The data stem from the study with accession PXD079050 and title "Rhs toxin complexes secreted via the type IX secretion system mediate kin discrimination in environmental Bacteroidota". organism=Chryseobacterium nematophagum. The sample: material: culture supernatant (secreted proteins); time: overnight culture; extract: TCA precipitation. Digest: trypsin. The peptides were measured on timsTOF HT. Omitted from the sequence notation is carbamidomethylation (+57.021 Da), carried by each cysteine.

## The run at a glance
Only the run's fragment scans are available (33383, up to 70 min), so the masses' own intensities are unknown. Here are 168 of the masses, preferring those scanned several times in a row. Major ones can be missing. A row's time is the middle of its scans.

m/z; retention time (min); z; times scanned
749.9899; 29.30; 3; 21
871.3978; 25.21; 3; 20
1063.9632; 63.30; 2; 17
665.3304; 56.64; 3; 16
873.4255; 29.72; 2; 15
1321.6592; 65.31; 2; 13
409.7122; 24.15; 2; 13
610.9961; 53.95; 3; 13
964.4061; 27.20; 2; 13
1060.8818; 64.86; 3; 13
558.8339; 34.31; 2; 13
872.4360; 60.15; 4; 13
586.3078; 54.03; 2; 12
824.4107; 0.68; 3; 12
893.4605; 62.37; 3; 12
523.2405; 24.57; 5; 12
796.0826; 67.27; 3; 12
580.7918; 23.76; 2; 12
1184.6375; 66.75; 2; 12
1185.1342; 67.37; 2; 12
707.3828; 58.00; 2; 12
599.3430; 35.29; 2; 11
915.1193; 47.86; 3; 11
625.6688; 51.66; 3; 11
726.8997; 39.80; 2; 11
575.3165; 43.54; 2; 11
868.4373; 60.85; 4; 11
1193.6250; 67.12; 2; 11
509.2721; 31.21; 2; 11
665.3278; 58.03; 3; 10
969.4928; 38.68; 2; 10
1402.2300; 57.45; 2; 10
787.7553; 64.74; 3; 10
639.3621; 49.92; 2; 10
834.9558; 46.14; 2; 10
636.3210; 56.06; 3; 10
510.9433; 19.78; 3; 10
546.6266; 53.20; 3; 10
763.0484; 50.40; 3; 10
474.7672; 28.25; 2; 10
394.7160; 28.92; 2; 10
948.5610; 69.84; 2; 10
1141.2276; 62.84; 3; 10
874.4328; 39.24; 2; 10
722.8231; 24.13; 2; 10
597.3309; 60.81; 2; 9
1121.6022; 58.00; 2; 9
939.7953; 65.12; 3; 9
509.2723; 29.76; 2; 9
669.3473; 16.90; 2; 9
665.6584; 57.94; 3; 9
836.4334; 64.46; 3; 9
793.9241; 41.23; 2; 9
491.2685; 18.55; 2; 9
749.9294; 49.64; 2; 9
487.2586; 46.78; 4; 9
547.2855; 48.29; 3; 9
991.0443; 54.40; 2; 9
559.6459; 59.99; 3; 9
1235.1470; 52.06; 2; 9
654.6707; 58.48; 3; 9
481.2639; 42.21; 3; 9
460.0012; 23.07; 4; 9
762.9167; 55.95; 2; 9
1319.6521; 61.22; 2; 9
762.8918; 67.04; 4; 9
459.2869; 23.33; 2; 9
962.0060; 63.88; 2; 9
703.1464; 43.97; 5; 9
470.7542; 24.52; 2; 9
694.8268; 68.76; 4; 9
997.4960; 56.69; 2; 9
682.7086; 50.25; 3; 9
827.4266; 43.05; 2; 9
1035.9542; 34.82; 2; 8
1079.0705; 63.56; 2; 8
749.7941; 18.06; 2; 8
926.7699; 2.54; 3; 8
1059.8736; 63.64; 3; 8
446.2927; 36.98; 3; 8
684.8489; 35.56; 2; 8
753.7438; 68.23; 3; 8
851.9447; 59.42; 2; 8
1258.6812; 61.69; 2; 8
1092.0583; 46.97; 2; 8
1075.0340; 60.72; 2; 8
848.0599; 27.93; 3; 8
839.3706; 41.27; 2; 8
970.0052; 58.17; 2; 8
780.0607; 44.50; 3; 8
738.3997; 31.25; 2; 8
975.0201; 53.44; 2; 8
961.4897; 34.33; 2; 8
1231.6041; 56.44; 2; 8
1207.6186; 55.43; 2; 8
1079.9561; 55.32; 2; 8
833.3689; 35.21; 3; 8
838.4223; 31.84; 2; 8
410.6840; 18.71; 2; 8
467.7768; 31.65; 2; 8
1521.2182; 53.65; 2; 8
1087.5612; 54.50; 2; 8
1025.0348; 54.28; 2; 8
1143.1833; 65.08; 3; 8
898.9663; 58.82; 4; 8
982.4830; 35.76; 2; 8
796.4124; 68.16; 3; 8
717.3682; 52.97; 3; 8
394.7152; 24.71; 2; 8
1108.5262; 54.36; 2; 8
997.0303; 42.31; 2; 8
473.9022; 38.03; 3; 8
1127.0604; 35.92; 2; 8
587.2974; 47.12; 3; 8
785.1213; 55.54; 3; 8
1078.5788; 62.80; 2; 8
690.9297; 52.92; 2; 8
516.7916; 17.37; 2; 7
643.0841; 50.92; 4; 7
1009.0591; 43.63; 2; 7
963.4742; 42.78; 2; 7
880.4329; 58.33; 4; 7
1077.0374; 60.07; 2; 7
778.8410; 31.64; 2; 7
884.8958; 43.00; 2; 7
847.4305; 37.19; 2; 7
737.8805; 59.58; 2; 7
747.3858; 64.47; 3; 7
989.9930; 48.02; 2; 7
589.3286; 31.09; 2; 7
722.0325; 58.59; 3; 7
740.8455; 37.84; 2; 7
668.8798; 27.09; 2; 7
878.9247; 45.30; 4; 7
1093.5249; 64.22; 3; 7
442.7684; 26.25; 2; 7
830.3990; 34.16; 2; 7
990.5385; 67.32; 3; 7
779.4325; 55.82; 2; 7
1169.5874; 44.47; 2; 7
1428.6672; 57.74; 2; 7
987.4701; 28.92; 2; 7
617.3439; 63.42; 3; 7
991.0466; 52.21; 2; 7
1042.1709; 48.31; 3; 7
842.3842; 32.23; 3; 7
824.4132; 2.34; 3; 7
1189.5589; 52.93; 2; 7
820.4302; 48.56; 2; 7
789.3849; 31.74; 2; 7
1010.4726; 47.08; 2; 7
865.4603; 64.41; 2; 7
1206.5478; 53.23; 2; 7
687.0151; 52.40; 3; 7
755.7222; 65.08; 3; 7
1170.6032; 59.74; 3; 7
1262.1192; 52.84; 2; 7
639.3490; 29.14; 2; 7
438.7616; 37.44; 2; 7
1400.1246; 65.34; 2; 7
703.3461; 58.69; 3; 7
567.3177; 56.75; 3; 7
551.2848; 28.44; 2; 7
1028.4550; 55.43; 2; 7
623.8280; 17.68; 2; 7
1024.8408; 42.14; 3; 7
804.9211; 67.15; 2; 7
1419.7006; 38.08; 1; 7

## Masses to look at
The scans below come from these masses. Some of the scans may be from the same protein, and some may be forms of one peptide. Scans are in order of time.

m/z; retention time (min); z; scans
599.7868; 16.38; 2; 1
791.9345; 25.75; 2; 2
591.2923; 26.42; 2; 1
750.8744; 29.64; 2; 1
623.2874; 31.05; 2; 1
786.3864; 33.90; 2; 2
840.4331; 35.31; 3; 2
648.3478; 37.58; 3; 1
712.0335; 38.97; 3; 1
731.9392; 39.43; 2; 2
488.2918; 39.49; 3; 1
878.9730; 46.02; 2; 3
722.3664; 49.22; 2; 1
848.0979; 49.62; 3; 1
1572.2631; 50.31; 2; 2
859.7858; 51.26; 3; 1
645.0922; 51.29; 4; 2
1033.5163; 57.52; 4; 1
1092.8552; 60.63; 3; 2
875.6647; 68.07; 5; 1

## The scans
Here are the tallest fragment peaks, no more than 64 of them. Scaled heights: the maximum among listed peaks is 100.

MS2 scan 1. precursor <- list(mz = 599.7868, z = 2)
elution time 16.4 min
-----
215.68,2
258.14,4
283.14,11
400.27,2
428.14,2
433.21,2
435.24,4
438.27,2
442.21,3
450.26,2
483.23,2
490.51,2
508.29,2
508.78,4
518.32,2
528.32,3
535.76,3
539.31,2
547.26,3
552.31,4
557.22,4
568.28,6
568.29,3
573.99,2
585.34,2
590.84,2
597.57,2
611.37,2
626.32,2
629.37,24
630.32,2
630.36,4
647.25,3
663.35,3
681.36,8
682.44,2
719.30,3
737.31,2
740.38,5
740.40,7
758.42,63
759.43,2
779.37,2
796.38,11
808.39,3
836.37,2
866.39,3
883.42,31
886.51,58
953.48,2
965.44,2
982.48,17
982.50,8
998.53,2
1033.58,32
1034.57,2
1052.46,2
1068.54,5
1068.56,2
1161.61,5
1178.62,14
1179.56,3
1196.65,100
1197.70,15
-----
Likeliest peptide: SEVSDENKYK
Estimated confidence: 0.99
Source protein: Glucose-1-phosphate adenylyltransferase (D1632_12035, A0A3M7L6I5)
Assigned peaks:
- y_3+ +KYK, 438.27
- y_4+ +N, 552.31
- y_5+ +E, 681.36
- y_6+ +D, 796.38
- y_7+ +S, 883.42
- y_7++, 442.21
- y_8+ +V, 982.48
- b_6+, 647.25
- b_9+ +NKY, 1052.46
- y_5-H2O+, 663.35
- y_6-NH3+, 779.37
- y_7-NH3+, 866.39
- y_7-H2O++, 433.21
- y_8-NH3+, 965.44
- y_8-NH3++, 483.23
- y_9-H2O++, 547.26
Probably co-isolated: YFKETQRPK, charge 2, m/z 598.83; its peaks: y_3+ 400.27, b_4+ 568.28, y_5+ 629.37, y_6+ 758.42, y_7+ 886.51, b_7+ 953.48, y_8+ 1033.58

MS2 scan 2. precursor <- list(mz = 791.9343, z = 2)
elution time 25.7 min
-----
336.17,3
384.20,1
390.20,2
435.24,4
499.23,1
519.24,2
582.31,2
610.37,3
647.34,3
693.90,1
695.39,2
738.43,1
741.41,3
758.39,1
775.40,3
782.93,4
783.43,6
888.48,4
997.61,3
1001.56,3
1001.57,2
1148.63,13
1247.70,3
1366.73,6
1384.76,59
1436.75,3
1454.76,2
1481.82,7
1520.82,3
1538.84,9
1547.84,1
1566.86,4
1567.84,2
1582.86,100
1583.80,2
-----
Likeliest peptide: TPHVFIIQKENEK
Estimated confidence: 0.99
Source protein: Thioredoxin family protein (D1632_02510, A0A3M7LGZ9)
Assigned peaks:
- y_3+ +NEK, 390.20
- y_4+ +E, 519.24
- y_5+ +K, 647.34
- y_6+ +Q, 775.40
- y_7+ +I, 888.48
- y_8+ +I, 1001.56
- y_9+ +F, 1148.63
- y_10+ +V, 1247.70
- y_11+ +H, 1384.76
- y_12+ +P, 1481.82
- y_12++, 741.41
- b_3+ +TPH, 336.17
- b_4+ +V, 435.24
- b_5+ +F, 582.31
- b_6+ +I, 695.39
- b_12+, 1436.75
- prec-H2O++, 782.93
- prec-NH3++, 783.43
- prec+, 1582.86
- int(HVF), 384.20

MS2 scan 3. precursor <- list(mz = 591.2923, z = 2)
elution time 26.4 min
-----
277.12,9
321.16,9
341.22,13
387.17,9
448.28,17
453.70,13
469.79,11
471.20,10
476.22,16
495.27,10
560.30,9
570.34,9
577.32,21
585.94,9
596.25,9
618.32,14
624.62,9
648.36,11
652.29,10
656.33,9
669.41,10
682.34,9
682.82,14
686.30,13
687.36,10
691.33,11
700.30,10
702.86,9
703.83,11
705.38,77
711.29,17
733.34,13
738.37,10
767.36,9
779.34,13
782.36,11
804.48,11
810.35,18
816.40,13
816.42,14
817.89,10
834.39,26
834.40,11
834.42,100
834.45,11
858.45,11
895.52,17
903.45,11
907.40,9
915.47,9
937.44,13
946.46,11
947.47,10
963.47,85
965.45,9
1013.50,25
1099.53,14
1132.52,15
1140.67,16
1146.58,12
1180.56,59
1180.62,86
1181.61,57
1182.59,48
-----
Likeliest peptide: AFEEGAETLSK
Estimated confidence: 0.99
Source protein: TraR/DksA family transcriptional regulator (D1631_04570, A0A3M7TCP6)
Assigned peaks:
- y_4+, 448.28
- y_5+ +E, 577.32
- y_6+ +A, 648.36
- y_7+ +G, 705.38
- y_8+ +E, 834.42
- y_9+ +E, 963.47
- y_7-H2O+, 687.36
- y_8-H2O+, 816.40

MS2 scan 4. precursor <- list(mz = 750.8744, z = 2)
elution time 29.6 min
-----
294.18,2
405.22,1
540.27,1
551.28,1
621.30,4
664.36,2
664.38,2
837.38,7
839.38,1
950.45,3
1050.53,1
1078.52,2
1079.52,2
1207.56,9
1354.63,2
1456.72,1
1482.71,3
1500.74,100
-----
Likeliest peptide: VRYSDTDLQEFK
Estimated confidence: 0.99
Source protein: TraR/DksA family transcriptional regulator (D1631_04570, A0A3M7TCP6)
Assigned peaks:
- y_2+ +FK, 294.18
- y_4+ +QE, 551.28
- y_5+ +L, 664.36
- b_5+, 621.30
- b_7+ +TD, 837.38
- b_8+ +L, 950.45
- b_9+ +Q, 1078.52
- b_10+ +E, 1207.56
- b_11+ +F, 1354.63
- y_3-H2O+, 405.22
- a_9+, 1050.53
- prec+, 1500.74

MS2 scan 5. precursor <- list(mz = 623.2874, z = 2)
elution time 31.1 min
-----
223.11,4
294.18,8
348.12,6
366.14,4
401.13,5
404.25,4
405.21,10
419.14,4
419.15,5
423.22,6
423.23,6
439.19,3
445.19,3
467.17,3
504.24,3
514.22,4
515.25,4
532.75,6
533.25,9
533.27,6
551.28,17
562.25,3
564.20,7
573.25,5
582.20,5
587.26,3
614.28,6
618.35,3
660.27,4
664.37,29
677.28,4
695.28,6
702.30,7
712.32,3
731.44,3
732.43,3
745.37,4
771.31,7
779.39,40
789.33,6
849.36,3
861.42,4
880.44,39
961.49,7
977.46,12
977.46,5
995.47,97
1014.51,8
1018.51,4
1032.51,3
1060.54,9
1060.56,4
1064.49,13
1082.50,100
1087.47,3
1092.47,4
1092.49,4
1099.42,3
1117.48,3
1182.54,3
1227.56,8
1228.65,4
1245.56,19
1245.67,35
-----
Relative to scan 4, this peptide measures about 255.17 Da lighter. Shared peaks include scan 4's y_2+, y_4+ and y_5+. Moved by the same mass: that scan's b_5+ to 366.14 (b_3+ here), b_7+ to 582.20 (b_5+ here), b_8+ to 695.28 (b_6+ here).
Likeliest peptide: YSDTDLQEFK
Estimated confidence: 0.99
Source protein: TraR/DksA family transcriptional regulator (D1631_04570, A0A3M7TCP6)
Assigned peaks:
- y_2+ +FK, 294.18
- y_3+ +E, 423.23
- y_4+ +Q, 551.28
- y_5+ +L, 664.37
- y_6+ +D, 779.39
- y_7+ +T, 880.44
- y_8+ +D, 995.47
- y_9+ +S, 1082.50
- b_3+ +YSD, 366.14
- b_4+ +T, 467.17
- b_5+ +D, 582.20
- b_6+ +L, 695.28
- y_3-H2O+, 405.21
- y_4-H2O+, 533.27
- y_8-H2O+, 977.46
- y_9-H2O+, 1064.49
- y_9-H2O++, 532.75
- b_3-H2O+, 348.12
- b_5-H2O+, 564.20
- b_6-H2O+, 677.28
- a_2+, 223.11
- a_4+, 439.19
- prec-H2O++, 614.28
- prec+, 1245.56
- int(SDTD), 419.14
- int(DTDL), 445.19

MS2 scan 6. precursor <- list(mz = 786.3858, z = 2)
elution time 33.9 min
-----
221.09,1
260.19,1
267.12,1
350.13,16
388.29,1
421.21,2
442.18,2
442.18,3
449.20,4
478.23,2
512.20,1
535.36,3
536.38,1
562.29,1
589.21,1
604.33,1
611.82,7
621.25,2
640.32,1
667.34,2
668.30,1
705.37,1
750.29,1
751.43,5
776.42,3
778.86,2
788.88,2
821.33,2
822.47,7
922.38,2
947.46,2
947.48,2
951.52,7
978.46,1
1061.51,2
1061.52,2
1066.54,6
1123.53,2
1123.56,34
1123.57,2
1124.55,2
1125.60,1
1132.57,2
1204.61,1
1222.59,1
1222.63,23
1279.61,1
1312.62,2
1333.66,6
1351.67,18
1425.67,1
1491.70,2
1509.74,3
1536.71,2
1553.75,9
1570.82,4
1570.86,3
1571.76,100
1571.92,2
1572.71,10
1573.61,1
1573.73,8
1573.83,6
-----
Likeliest peptide: GYEVGDEATDFKLK
Estimated confidence: 0.99
Source protein: Thioredoxin family protein (D1632_02510, A0A3M7LGZ9)
Assigned peaks:
- y_3+ +KLK, 388.29
- y_4+ +F, 535.36
- y_6+ +TD, 751.43
- y_7+ +A, 822.47
- y_8+ +E, 951.52
- y_9+ +D, 1066.54
- y_10+ +G, 1123.56
- y_10++, 562.29
- y_11+ +V, 1222.63
- y_11++, 611.82
- y_12+ +E, 1351.67
- b_2+ +GY, 221.09
- b_3+ +E, 350.13
- b_4+ +V, 449.20
- b_6+ +GD, 621.25
- b_7+ +E, 750.29
- b_8+ +A, 821.33
- b_9+ +T, 922.38
- b_13+, 1425.67
- y_11-H2O+, 1204.61
- y_12-H2O+, 1333.66
- a_4+, 421.21
- prec+, 1571.76
Probably co-isolated: M(+15.99)FFANGNATTDAIGK, charge 2, m/z 787.37; its peaks: b_3+ 442.18, y_6+ 604.33, y_8+ 776.42, y_10+ 947.48, y_11+ 1061.52

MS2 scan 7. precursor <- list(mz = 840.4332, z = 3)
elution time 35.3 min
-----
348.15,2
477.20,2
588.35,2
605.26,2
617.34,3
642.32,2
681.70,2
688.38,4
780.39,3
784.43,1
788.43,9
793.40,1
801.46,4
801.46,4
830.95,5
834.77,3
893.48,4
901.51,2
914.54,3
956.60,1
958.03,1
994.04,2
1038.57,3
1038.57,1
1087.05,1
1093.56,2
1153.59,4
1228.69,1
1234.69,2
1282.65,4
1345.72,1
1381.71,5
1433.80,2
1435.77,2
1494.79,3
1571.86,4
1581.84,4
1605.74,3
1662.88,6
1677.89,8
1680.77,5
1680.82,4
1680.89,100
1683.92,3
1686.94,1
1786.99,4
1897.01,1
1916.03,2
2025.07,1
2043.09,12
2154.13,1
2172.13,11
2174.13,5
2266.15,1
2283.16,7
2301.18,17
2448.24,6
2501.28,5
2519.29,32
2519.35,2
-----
Against scan 3, the neutral mass is about 1337.71 Da heavier. Shifted by that mass: that scan's y_7+ to 2043.09 (y_19+ here), y_8+ to 2172.13 (y_20+ here), y_9+ to 2301.18 (y_21+ here).
Likeliest peptide: AFEEGAETLSKEQNAILAGRQEK
Estimated confidence: 0.99
Source protein: TraR/DksA family transcriptional regulator (D1631_04570, A0A3M7TCP6)
Assigned peaks:
- y_5+, 617.34
- y_6+ +A, 688.38
- y_7+ +L, 801.46
- y_8+ +I, 914.54
- y_14+, 1571.86
- y_17++ +ETL, 958.03
- y_19+ +GA, 2043.09
- y_20+ +E, 2172.13
- y_21+ +E, 2301.18
- y_22+ +F, 2448.24
- b_3+ +AFE, 348.15
- b_4+ +E, 477.20
- b_6+ +GA, 605.26
- b_15+, 1605.74
- y_7-NH3+, 784.43
- y_17-H2O+, 1897.01
- y_19-H2O+, 2025.07
- y_20-H2O+, 2154.13
- y_21-H2O+, 2283.16
- prec-NH3+++, 834.77
- prec+, 2519.29

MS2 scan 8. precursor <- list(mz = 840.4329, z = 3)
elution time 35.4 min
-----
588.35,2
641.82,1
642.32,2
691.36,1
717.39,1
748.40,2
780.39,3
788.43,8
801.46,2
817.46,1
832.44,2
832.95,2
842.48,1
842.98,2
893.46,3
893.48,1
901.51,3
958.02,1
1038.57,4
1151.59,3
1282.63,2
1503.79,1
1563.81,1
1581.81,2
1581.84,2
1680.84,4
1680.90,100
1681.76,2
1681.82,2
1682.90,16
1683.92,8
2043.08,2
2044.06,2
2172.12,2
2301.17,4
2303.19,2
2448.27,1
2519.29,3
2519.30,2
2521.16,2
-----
The same precursor as scan 7 and at about the same time. Recurring here: that scan's y_7+, y_17++, y_19+, y_20+, y_21+ and y_22+.
Likeliest peptide: AFEEGAETLSKEQNAILAGRQEK
Estimated confidence: 0.90
Source protein: TraR/DksA family transcriptional regulator (D1631_04570, A0A3M7TCP6)
Assigned peaks:
- y_7+, 801.46
- y_15++, 842.98
- y_16++ +T, 893.48
- y_17++ +E, 958.02
- y_19+ +GA, 2043.08
- y_20+ +E, 2172.12
- y_21+ +E, 2301.17
- y_22+ +F, 2448.27
- prec+, 2519.29

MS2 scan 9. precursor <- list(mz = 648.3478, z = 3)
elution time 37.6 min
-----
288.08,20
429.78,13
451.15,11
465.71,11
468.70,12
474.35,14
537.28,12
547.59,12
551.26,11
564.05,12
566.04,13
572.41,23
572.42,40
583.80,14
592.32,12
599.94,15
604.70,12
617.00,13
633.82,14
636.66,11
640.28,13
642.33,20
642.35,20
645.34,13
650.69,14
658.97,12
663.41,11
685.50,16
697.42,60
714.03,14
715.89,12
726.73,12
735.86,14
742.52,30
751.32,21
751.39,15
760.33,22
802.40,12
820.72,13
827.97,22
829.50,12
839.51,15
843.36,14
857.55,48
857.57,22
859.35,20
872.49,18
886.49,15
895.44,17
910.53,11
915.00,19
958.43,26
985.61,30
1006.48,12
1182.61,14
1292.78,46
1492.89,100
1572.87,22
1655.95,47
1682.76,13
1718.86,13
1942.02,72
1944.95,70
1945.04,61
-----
Likeliest peptide: DGDYVTHAVQDGIVVVKK
Estimated confidence: 0.99
Source protein: Glucose-1-phosphate adenylyltransferase (D1632_12035, A0A3M7L6I5)
Assigned peaks:
- y_5+, 572.41
- y_6+ +I, 685.50
- y_7+ +G, 742.52
- y_8+ +D, 857.55
- y_9+ +Q, 985.61
- y_12+ +HAV, 1292.78
- y_13++ +T, 697.42
- y_14+ +V, 1492.89
- y_15+ +Y, 1655.95
- b_3+ +DGD, 288.08
- b_4+ +Y, 451.15
- b_8+, 859.35
- b_9+ +V, 958.43
- b_14++, 735.86
- prec-H2O+++, 642.35

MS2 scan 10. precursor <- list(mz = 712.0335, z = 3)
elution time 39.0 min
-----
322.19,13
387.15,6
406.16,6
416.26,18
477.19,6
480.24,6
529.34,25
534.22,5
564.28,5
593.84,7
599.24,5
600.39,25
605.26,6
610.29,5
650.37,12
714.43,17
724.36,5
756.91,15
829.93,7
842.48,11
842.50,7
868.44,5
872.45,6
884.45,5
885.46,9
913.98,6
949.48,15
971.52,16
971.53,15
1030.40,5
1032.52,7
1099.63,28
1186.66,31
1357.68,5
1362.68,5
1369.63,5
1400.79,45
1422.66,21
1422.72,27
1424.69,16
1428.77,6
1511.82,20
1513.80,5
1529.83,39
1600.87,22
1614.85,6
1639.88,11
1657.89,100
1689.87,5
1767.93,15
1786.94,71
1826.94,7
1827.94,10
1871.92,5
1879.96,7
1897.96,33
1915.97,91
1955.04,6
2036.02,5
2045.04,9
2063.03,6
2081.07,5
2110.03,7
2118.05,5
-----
Compared with scan 8, the neutral mass is about 385.20 Da lighter. Shifted by that mass, divided by the ion's charge: that scan's y_7+ to 416.26 (y_4+ here), y_15++ to 650.37 (y_12++ here), y_19+ to 1657.89 (y_16+ here), y_20+ to 1786.94 (y_17+ here), y_21+ to 1915.97 (y_18+ here).
Likeliest peptide: AFEEGAETLSKEQNAILAGR
Estimated confidence: 0.99
Source protein: TraR/DksA family transcriptional regulator (D1631_04570, A0A3M7TCP6)
Assigned peaks:
- y_4+, 416.26
- y_5+ +I, 529.34
- y_6+ +A, 600.39
- y_7+ +N, 714.43
- y_8+ +Q, 842.48
- y_9+ +E, 971.53
- y_10+ +K, 1099.63
- y_11+ +S, 1186.66
- y_11++, 593.84
- y_12++ +L, 650.37
- y_13+ +T, 1400.79
- y_14+ +E, 1529.83
- y_15+ +A, 1600.87
- y_16+ +G, 1657.89
- y_17+ +E, 1786.94
- y_18+ +E, 1915.97
- y_19+ +F, 2063.03
- b_4+, 477.19
- b_5+ +G, 534.22
- b_6+ +A, 605.26
- y_14-H2O+, 1511.82
- y_14-NH3++, 756.91
- y_16-H2O+, 1639.88
- y_17-NH3++, 885.46
- y_18-H2O+, 1897.96
- y_18-H2O++, 949.48
- y_19-H2O+, 2045.04
- int(EEGA), 387.15
- int(FEE), 406.16

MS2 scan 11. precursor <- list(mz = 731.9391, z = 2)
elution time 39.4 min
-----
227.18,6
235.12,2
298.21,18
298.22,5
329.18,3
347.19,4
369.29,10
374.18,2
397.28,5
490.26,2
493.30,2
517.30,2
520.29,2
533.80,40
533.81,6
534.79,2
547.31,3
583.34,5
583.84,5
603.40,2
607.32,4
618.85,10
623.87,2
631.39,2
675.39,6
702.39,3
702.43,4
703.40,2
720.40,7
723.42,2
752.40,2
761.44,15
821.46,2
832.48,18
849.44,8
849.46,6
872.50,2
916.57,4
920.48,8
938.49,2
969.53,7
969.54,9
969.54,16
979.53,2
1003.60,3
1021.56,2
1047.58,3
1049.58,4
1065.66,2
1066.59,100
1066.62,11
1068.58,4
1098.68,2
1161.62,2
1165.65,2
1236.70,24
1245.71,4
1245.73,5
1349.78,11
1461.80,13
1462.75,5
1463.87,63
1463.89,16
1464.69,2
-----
Likeliest peptide: LLAVPHATLSIEAK
Estimated confidence: 0.99
Source protein: TraR/DksA family transcriptional regulator (D1631_04570, A0A3M7TCP6)
Assigned peaks:
- y_3+ +EAK, 347.19
- y_5+ +SI, 547.31
- y_7+ +TL, 761.44
- y_8+ +A, 832.48
- y_9+ +H, 969.54
- y_10+ +P, 1066.59
- y_10++, 533.80
- y_11+ +V, 1165.65
- y_11++, 583.34
- y_12+ +A, 1236.70
- y_12++, 618.85
- y_13+ +L, 1349.78
- y_13++, 675.39
- b_2+ +LL, 227.18
- b_3+ +A, 298.21
- b_4+ +V, 397.28
- b_6+ +PH, 631.39
- b_7+ +A, 702.43
- b_9+ +TL, 916.57
- b_10+ +S, 1003.60
- b_12+ +IE, 1245.73
- y_3-H2O+, 329.18
- y_10-NH3+, 1049.58
- b_10-H2O++, 493.30
- b_11-H2O+, 1098.68
- a_4+, 369.29
- a_6+, 603.40
- prec-NH3++, 723.42
- int(PHATL), 520.29
- int(PHATLS), 607.32
- y_11++ isotope, 583.84

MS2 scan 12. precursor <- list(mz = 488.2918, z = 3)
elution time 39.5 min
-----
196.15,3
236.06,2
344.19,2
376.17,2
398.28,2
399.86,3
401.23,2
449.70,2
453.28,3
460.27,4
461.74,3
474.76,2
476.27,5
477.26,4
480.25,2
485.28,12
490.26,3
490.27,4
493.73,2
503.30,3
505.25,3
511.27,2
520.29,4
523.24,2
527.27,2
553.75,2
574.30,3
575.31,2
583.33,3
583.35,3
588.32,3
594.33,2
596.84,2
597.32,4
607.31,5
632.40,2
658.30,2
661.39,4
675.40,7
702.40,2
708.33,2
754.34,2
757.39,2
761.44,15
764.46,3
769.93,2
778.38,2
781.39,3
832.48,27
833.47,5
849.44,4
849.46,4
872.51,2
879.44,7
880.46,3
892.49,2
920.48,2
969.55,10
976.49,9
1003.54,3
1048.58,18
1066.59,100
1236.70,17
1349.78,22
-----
Same neutral mass as scan 11, at another charge and at about the same time. The peaks in common include scan 11's y_7+, y_8+, y_9+, y_10+, y_11++, y_12+, y_13+ and y_13++.
Likeliest peptide: LLAVPHATLSIEAK
Estimated confidence: 0.99
Source protein: TraR/DksA family transcriptional regulator (D1631_04570, A0A3M7TCP6)
Assigned peaks:
- y_4+, 460.27
- y_7+ +TLS, 761.44
- y_8+ +A, 832.48
- y_9+ +H, 969.55
- y_9++, 485.28
- y_10+ +P, 1066.59
- y_11++ +V, 583.33
- y_12+ +A, 1236.70
- y_13+ +L, 1349.78
- y_13++, 675.40
- y_9-H2O++, 476.27
- y_10-H2O+, 1048.58
- int(PHATL), 520.29

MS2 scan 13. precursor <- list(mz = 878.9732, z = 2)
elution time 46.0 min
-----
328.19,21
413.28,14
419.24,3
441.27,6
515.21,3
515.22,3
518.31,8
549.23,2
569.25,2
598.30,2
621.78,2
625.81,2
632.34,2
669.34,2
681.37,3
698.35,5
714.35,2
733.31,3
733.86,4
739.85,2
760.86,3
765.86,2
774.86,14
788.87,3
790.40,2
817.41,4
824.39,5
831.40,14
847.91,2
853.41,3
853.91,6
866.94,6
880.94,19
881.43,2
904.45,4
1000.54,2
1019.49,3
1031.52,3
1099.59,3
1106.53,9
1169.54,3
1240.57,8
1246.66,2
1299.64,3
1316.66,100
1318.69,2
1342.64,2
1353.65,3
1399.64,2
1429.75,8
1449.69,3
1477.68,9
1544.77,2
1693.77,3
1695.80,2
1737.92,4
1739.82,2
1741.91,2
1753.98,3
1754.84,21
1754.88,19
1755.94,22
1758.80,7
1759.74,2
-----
Likeliest peptide: LVDIPISNCLNSGLNK
Estimated confidence: 0.90
Source protein: Glucose-1-phosphate adenylyltransferase (D1632_12035, A0A3M7L6I5)
Assigned peaks:
- y_6+, 632.34
- y_9+ +NCL, 1019.49
- y_10+ +S, 1106.53
- y_12+ +PI, 1316.66
- y_13+ +I, 1429.75
- y_14+ +D, 1544.77
- b_3+ +LVD, 328.19
- b_4+ +I, 441.27
- y_12-NH3+, 1299.64
- a_4+, 413.28

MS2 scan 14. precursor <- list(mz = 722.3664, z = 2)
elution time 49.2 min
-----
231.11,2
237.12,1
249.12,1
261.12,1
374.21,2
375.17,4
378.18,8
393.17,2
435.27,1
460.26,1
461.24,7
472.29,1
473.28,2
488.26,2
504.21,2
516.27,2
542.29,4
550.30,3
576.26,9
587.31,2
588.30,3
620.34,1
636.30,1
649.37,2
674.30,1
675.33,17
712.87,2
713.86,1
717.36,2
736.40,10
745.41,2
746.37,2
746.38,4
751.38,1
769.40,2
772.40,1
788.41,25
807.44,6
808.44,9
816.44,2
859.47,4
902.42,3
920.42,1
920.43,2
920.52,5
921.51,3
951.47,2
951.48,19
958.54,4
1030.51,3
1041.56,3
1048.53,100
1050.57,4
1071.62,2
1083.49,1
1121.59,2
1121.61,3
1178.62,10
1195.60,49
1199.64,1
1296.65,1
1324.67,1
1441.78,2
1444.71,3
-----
Likeliest peptide: FTFPYLVDEGQK
Estimated confidence: 0.99
Source protein: Thioredoxin family protein (D1632_02510, A0A3M7LGZ9)
Assigned peaks:
- y_4+, 461.24
- y_5+ +D, 576.26
- y_6+ +V, 675.33
- y_7+ +L, 788.41
- y_8+ +Y, 951.48
- y_9+ +P, 1048.53
- y_10+ +F, 1195.60
- y_11+ +T, 1296.65
- b_2+ +FT, 249.12
- b_6+, 769.40
- b_2-H2O+, 231.11
- b_3-H2O+, 378.18
- b_6-H2O+, 751.38
- int(PY), 261.12
- int(PYL), 374.21
- int(PYLV), 473.28
- int(PYLVD), 588.30

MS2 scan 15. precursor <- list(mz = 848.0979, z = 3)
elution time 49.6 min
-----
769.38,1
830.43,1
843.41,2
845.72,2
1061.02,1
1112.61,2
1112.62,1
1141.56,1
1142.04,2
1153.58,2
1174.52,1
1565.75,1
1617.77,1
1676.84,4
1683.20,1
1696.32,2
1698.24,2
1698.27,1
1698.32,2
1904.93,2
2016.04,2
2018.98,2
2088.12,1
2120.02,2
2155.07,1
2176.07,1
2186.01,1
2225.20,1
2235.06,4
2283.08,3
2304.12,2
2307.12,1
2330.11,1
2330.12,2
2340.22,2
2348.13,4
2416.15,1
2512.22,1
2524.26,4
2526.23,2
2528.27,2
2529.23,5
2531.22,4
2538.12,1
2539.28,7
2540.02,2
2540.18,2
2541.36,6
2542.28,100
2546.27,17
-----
Likeliest peptide: SDDHGNITSFVEKPEGDLLIDLK
Estimated confidence: 0.60
Runners-up: anything else [0.40]
Source protein: Glucose-1-phosphate adenylyltransferase (D1632_12035, A0A3M7L6I5), if the peptide is right
Assigned peaks:
- y_10+, 1112.62
- y_19+, 2088.12
- y_20+ +H, 2225.20
- y_21+ +D, 2340.22
- b_21+, 2283.08
- b_21++, 1142.04
- prec+, 2542.28

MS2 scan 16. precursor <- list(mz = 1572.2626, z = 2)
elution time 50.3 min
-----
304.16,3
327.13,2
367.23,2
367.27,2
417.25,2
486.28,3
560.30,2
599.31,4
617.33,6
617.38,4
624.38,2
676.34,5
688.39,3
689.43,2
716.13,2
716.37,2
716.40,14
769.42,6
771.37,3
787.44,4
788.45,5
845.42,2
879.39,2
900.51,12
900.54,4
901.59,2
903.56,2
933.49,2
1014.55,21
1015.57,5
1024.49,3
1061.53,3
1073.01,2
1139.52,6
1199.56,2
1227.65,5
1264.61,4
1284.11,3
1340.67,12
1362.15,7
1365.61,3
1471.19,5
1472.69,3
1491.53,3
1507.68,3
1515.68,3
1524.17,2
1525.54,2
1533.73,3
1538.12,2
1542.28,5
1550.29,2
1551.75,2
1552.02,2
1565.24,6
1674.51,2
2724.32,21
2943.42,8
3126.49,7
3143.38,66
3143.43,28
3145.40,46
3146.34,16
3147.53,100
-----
Likeliest peptide: SLGYPVVAINPNDPNVQPEDGYQQMIER
Estimated confidence: 0.99
Source protein: Thioredoxin family protein (D1632_02510, A0A3M7LGZ9)
Assigned peaks:
- y_3+ +IER, 417.25
- y_5+ +QM, 676.34
- y_8+ +GYQ, 1024.49
- y_9+ +D, 1139.52
- y_11+ +PE, 1365.61
- y_24++, 1362.15
- y_26+ +GY, 2943.42
- b_6+, 617.33
- b_7+ +V, 716.40
- b_8+ +A, 787.44
- b_9+ +I, 900.51
- b_10+ +N, 1014.55
- b_13+ +PND, 1340.67
- b_15+ +PN, 1551.75
- b_6-H2O+, 599.31
- b_8-H2O+, 769.42
- int(PND), 327.13
- int(PVVA), 367.23

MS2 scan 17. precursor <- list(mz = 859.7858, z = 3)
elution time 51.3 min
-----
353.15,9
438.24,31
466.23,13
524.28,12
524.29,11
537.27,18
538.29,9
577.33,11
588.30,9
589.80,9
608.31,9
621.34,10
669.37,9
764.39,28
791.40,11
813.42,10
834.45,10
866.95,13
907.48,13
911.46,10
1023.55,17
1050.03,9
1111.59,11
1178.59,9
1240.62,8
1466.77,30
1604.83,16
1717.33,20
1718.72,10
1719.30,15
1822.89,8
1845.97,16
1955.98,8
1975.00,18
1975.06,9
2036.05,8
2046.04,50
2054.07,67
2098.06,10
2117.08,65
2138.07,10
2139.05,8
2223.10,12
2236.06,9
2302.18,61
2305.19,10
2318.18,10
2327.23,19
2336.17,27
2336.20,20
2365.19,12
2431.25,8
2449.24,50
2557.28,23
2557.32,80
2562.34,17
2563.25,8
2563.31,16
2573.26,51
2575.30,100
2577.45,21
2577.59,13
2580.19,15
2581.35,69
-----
Likeliest peptide: KFTFPYLVDEGQKIFPQYGATK
Estimated confidence: 0.90
Source protein: Thioredoxin family protein (D1632_02510, A0A3M7LGZ9)
Assigned peaks:
- y_7+, 764.39
- y_8+ +F, 911.46
- y_12++, 669.37
- y_13+ +E, 1466.77
- y_14++ +D, 791.40
- y_18+, 2054.07
- y_20+ +TF, 2302.18
- y_21+ +F, 2449.24
- b_4+, 524.29
- b_5+ +P, 621.34
- b_9+, 1111.59
- b_10+ +E, 1240.62
- b_15++, 907.48
- b_21+, 2431.25
- y_18-H2O+, 2036.05

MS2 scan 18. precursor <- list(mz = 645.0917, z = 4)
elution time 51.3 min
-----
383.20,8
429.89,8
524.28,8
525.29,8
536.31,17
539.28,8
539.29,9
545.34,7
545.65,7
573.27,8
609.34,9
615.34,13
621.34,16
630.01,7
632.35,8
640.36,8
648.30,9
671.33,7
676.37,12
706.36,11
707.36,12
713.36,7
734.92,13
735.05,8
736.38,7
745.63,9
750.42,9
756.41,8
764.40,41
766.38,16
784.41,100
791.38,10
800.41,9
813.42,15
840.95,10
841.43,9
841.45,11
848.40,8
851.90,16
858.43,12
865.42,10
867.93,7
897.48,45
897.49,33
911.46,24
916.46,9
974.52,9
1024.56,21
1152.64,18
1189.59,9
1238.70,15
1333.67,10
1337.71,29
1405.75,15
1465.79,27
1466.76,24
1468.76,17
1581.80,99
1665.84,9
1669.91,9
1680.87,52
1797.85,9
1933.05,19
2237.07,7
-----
The same neutral mass as scan 17, in a different charge state and at about the same time. Recurring here: scan 17's b_4+, b_5+, y_7+, y_8+ and y_13+.
Likeliest peptide: KFTFPYLVDEGQKIFPQYGATK
Estimated confidence: 0.99
Source protein: Thioredoxin family protein (D1632_02510, A0A3M7LGZ9)
Assigned peaks:
- y_5+, 539.29
- y_7+ +PQ, 764.40
- y_8+ +F, 911.46
- y_9+ +I, 1024.56
- y_10+ +K, 1152.64
- y_12+ +GQ, 1337.71
- y_13+ +E, 1466.76
- y_14+ +D, 1581.80
- y_15+ +V, 1680.87
- y_16++ +L, 897.48
- b_4+, 524.28
- b_5+ +P, 621.34
- b_6+ +Y, 784.41
- b_7+ +L, 897.49
- b_12++, 713.36
- b_6-H2O+, 766.38
- a_6+, 756.41

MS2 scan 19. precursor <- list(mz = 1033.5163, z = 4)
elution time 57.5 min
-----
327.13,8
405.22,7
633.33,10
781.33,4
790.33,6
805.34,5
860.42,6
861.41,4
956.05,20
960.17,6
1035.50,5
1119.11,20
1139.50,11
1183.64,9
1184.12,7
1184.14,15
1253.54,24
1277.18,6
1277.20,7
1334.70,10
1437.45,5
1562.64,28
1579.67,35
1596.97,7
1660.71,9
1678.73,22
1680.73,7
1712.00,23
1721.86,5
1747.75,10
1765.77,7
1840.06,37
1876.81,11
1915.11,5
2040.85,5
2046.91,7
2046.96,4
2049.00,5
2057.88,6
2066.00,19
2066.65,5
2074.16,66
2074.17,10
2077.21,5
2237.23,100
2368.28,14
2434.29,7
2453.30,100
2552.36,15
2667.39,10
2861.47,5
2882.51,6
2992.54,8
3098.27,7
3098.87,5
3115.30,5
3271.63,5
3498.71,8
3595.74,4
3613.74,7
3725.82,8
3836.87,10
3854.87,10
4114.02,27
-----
Likeliest peptide: YIGAIDNNYDNPNDVSEYYAQDALNALIKGEPIKTTK
Estimated confidence: 0.90
Source protein: Thioredoxin family protein (D1632_02510, A0A3M7LGZ9)
Assigned peaks:
- y_15+, 1596.97
- y_16+ +D, 1712.00
- y_17+ +Q, 1840.06
- y_18++ +A, 956.05
- y_19+ +Y, 2074.16
- y_20+ +Y, 2237.23
- y_20++, 1119.11
- y_21++ +E, 1183.64
- y_22+ +S, 2453.30
- y_23+ +V, 2552.36
- y_24+ +D, 2667.39
- y_26+++ +PN, 960.17
- y_27+ +N, 2992.54
- y_31+, 3498.71
- y_32+ +D, 3613.74
- y_35+ +GAI, 3854.87
- b_4+, 405.22
- b_6+ +ID, 633.33
- b_8+ +NN, 861.41
- b_10+ +YD, 1139.50
- b_11+ +N, 1253.54
- b_14+ +PND, 1579.67
- b_15+ +V, 1678.73
- b_16+ +S, 1765.77
- b_18+ +EY, 2057.88
- y_26-NH3+, 2861.47
- y_32-H2O+, 3595.74
- y_35-H2O+, 3836.87
- b_14-NH3+, 1562.64
- b_15-H2O+, 1660.71
- b_16-H2O+, 1747.75
- b_17-H2O+, 1876.81
- b_18-NH3+, 2040.85
- int(DNP), 327.13
- y_21++ isotope, 1184.14

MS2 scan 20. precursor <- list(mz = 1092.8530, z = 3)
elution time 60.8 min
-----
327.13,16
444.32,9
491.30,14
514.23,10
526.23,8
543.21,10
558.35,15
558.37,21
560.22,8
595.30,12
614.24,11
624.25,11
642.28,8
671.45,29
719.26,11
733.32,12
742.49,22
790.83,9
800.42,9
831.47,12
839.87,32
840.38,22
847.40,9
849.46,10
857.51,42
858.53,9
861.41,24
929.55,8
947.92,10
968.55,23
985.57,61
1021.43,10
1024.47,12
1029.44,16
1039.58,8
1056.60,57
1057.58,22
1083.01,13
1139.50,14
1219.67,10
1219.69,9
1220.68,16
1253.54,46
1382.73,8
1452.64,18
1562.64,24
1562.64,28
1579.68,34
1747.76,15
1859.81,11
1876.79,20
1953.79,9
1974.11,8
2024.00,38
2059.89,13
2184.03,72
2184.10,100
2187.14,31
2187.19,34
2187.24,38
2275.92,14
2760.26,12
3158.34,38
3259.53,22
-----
Relative to scan 19, this peptide measures about 854.50 Da lighter. Recurring here: that scan's b_8+, b_10+, b_11+ and b_14+. Shifted by that mass: that scan's y_15+ to 742.49 (y_7+ here), y_16+ to 857.51 (y_8+ here), y_17+ to 985.57 (y_9+ here), y_19+ to 1219.67 (y_11+ here), y_20+ to 1382.73 (y_12+ here).
Likeliest peptide: YIGAIDNNYDNPNDVSEYYAQDALNALIK
Estimated confidence: 0.99
Source protein: Thioredoxin family protein (D1632_02510, A0A3M7LGZ9)
Assigned peaks:
- y_4+, 444.32
- y_5+ +N, 558.37
- y_6+ +L, 671.45
- y_7+ +A, 742.49
- y_8+ +D, 857.51
- y_9+ +Q, 985.57
- y_10+ +A, 1056.60
- y_11+ +Y, 1219.67
- y_12+ +Y, 1382.73
- y_18+, 2024.00
- b_8+, 861.41
- b_9+ +Y, 1024.47
- b_10+ +D, 1139.50
- b_11+ +N, 1253.54
- b_14+ +PND, 1579.68
- y_9-NH3+, 968.55
- y_10-NH3+, 1039.58
- b_14-NH3+, 1562.64
- b_16-H2O+, 1747.76
- b_17-H2O+, 1876.79
- int(DNP), 327.13
- int(YYAQ), 526.23
- int(SEYY), 543.21
- int(PNDVSE), 642.28

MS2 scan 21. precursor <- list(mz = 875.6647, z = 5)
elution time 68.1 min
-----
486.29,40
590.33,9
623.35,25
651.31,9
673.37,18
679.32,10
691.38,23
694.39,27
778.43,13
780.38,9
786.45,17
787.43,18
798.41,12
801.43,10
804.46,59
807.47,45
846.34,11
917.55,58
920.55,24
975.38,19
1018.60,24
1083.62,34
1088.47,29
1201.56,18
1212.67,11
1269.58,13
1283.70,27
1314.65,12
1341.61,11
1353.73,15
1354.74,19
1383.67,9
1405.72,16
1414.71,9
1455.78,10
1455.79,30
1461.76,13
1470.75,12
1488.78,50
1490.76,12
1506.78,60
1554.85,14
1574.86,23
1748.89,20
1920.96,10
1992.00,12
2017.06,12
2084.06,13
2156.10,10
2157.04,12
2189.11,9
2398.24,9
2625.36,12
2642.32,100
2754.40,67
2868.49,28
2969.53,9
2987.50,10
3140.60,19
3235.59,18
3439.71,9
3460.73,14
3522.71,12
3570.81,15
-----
Likeliest peptide: not identified

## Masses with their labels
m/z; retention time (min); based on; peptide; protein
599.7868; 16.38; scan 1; SEVSDENKYK; Glucose-1-phosphate adenylyltransferase (A0A3M7L6I5)
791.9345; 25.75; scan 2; TPHVFIIQKENEK; Thioredoxin family protein (A0A3M7LGZ9)
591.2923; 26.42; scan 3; AFEEGAETLSK; TraR/DksA family transcriptional regulator (A0A3M7TCP6)
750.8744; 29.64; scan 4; VRYSDTDLQEFK; TraR/DksA family transcriptional regulator (A0A3M7TCP6)
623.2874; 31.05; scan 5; YSDTDLQEFK; TraR/DksA family transcriptional regulator (A0A3M7TCP6)
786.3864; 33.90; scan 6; GYEVGDEATDFKLK; Thioredoxin family protein (A0A3M7LGZ9)
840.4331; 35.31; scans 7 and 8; AFEEGAETLSKEQNAILAGRQEK; TraR/DksA family transcriptional regulator (A0A3M7TCP6)
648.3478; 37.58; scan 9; DGDYVTHAVQDGIVVVKK; Glucose-1-phosphate adenylyltransferase (A0A3M7L6I5)
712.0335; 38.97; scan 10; AFEEGAETLSKEQNAILAGR; TraR/DksA family transcriptional regulator (A0A3M7TCP6)
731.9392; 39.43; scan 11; LLAVPHATLSIEAK; TraR/DksA family transcriptional regulator (A0A3M7TCP6)
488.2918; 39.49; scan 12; LLAVPHATLSIEAK; TraR/DksA family transcriptional regulator (A0A3M7TCP6)
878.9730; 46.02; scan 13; LVDIPISNCLNSGLNK; Glucose-1-phosphate adenylyltransferase (A0A3M7L6I5)
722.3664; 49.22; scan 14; FTFPYLVDEGQK; Thioredoxin family protein (A0A3M7LGZ9)
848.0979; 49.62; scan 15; SDDHGNITSFVEKPEGDLLIDLK (uncertain); Glucose-1-phosphate adenylyltransferase (A0A3M7L6I5), if the peptide is right
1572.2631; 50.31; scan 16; SLGYPVVAINPNDPNVQPEDGYQQMIER; Thioredoxin family protein (A0A3M7LGZ9)
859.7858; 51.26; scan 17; KFTFPYLVDEGQKIFPQYGATK; Thioredoxin family protein (A0A3M7LGZ9)
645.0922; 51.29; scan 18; KFTFPYLVDEGQKIFPQYGATK; Thioredoxin family protein (A0A3M7LGZ9)
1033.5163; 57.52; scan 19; YIGAIDNNYDNPNDVSEYYAQDALNALIKGEPIKTTK; Thioredoxin family protein (A0A3M7LGZ9)
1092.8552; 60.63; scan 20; YIGAIDNNYDNPNDVSEYYAQDALNALIK; Thioredoxin family protein (A0A3M7LGZ9)
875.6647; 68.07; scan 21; unknown; -

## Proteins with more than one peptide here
- Scans 1, 9 and 13: 3 peptides of Glucose-1-phosphate adenylyltransferase (D1632_12035, A0A3M7L6I5). These scans cover residues 38-53, 190-199 and 394-411 of its 422 residues. Scan 15 may belong here too.
- Scans 2, 6, 14, 16, 17, 18, 19 and 20: 7 peptides of Thioredoxin family protein (D1632_02510, A0A3M7LGZ9). These scans cover residues 40-53, 99-126, 131-165 and 170-206 of its 218 residues.
- Scans 3, 4, 5, 7, 8, 10, 11 and 12: 6 peptides of TraR/DksA family transcriptional regulator (D1631_04570, A0A3M7TCP6). These scans cover residues 6-17, 55-77 and 109-122 of its 126 residues.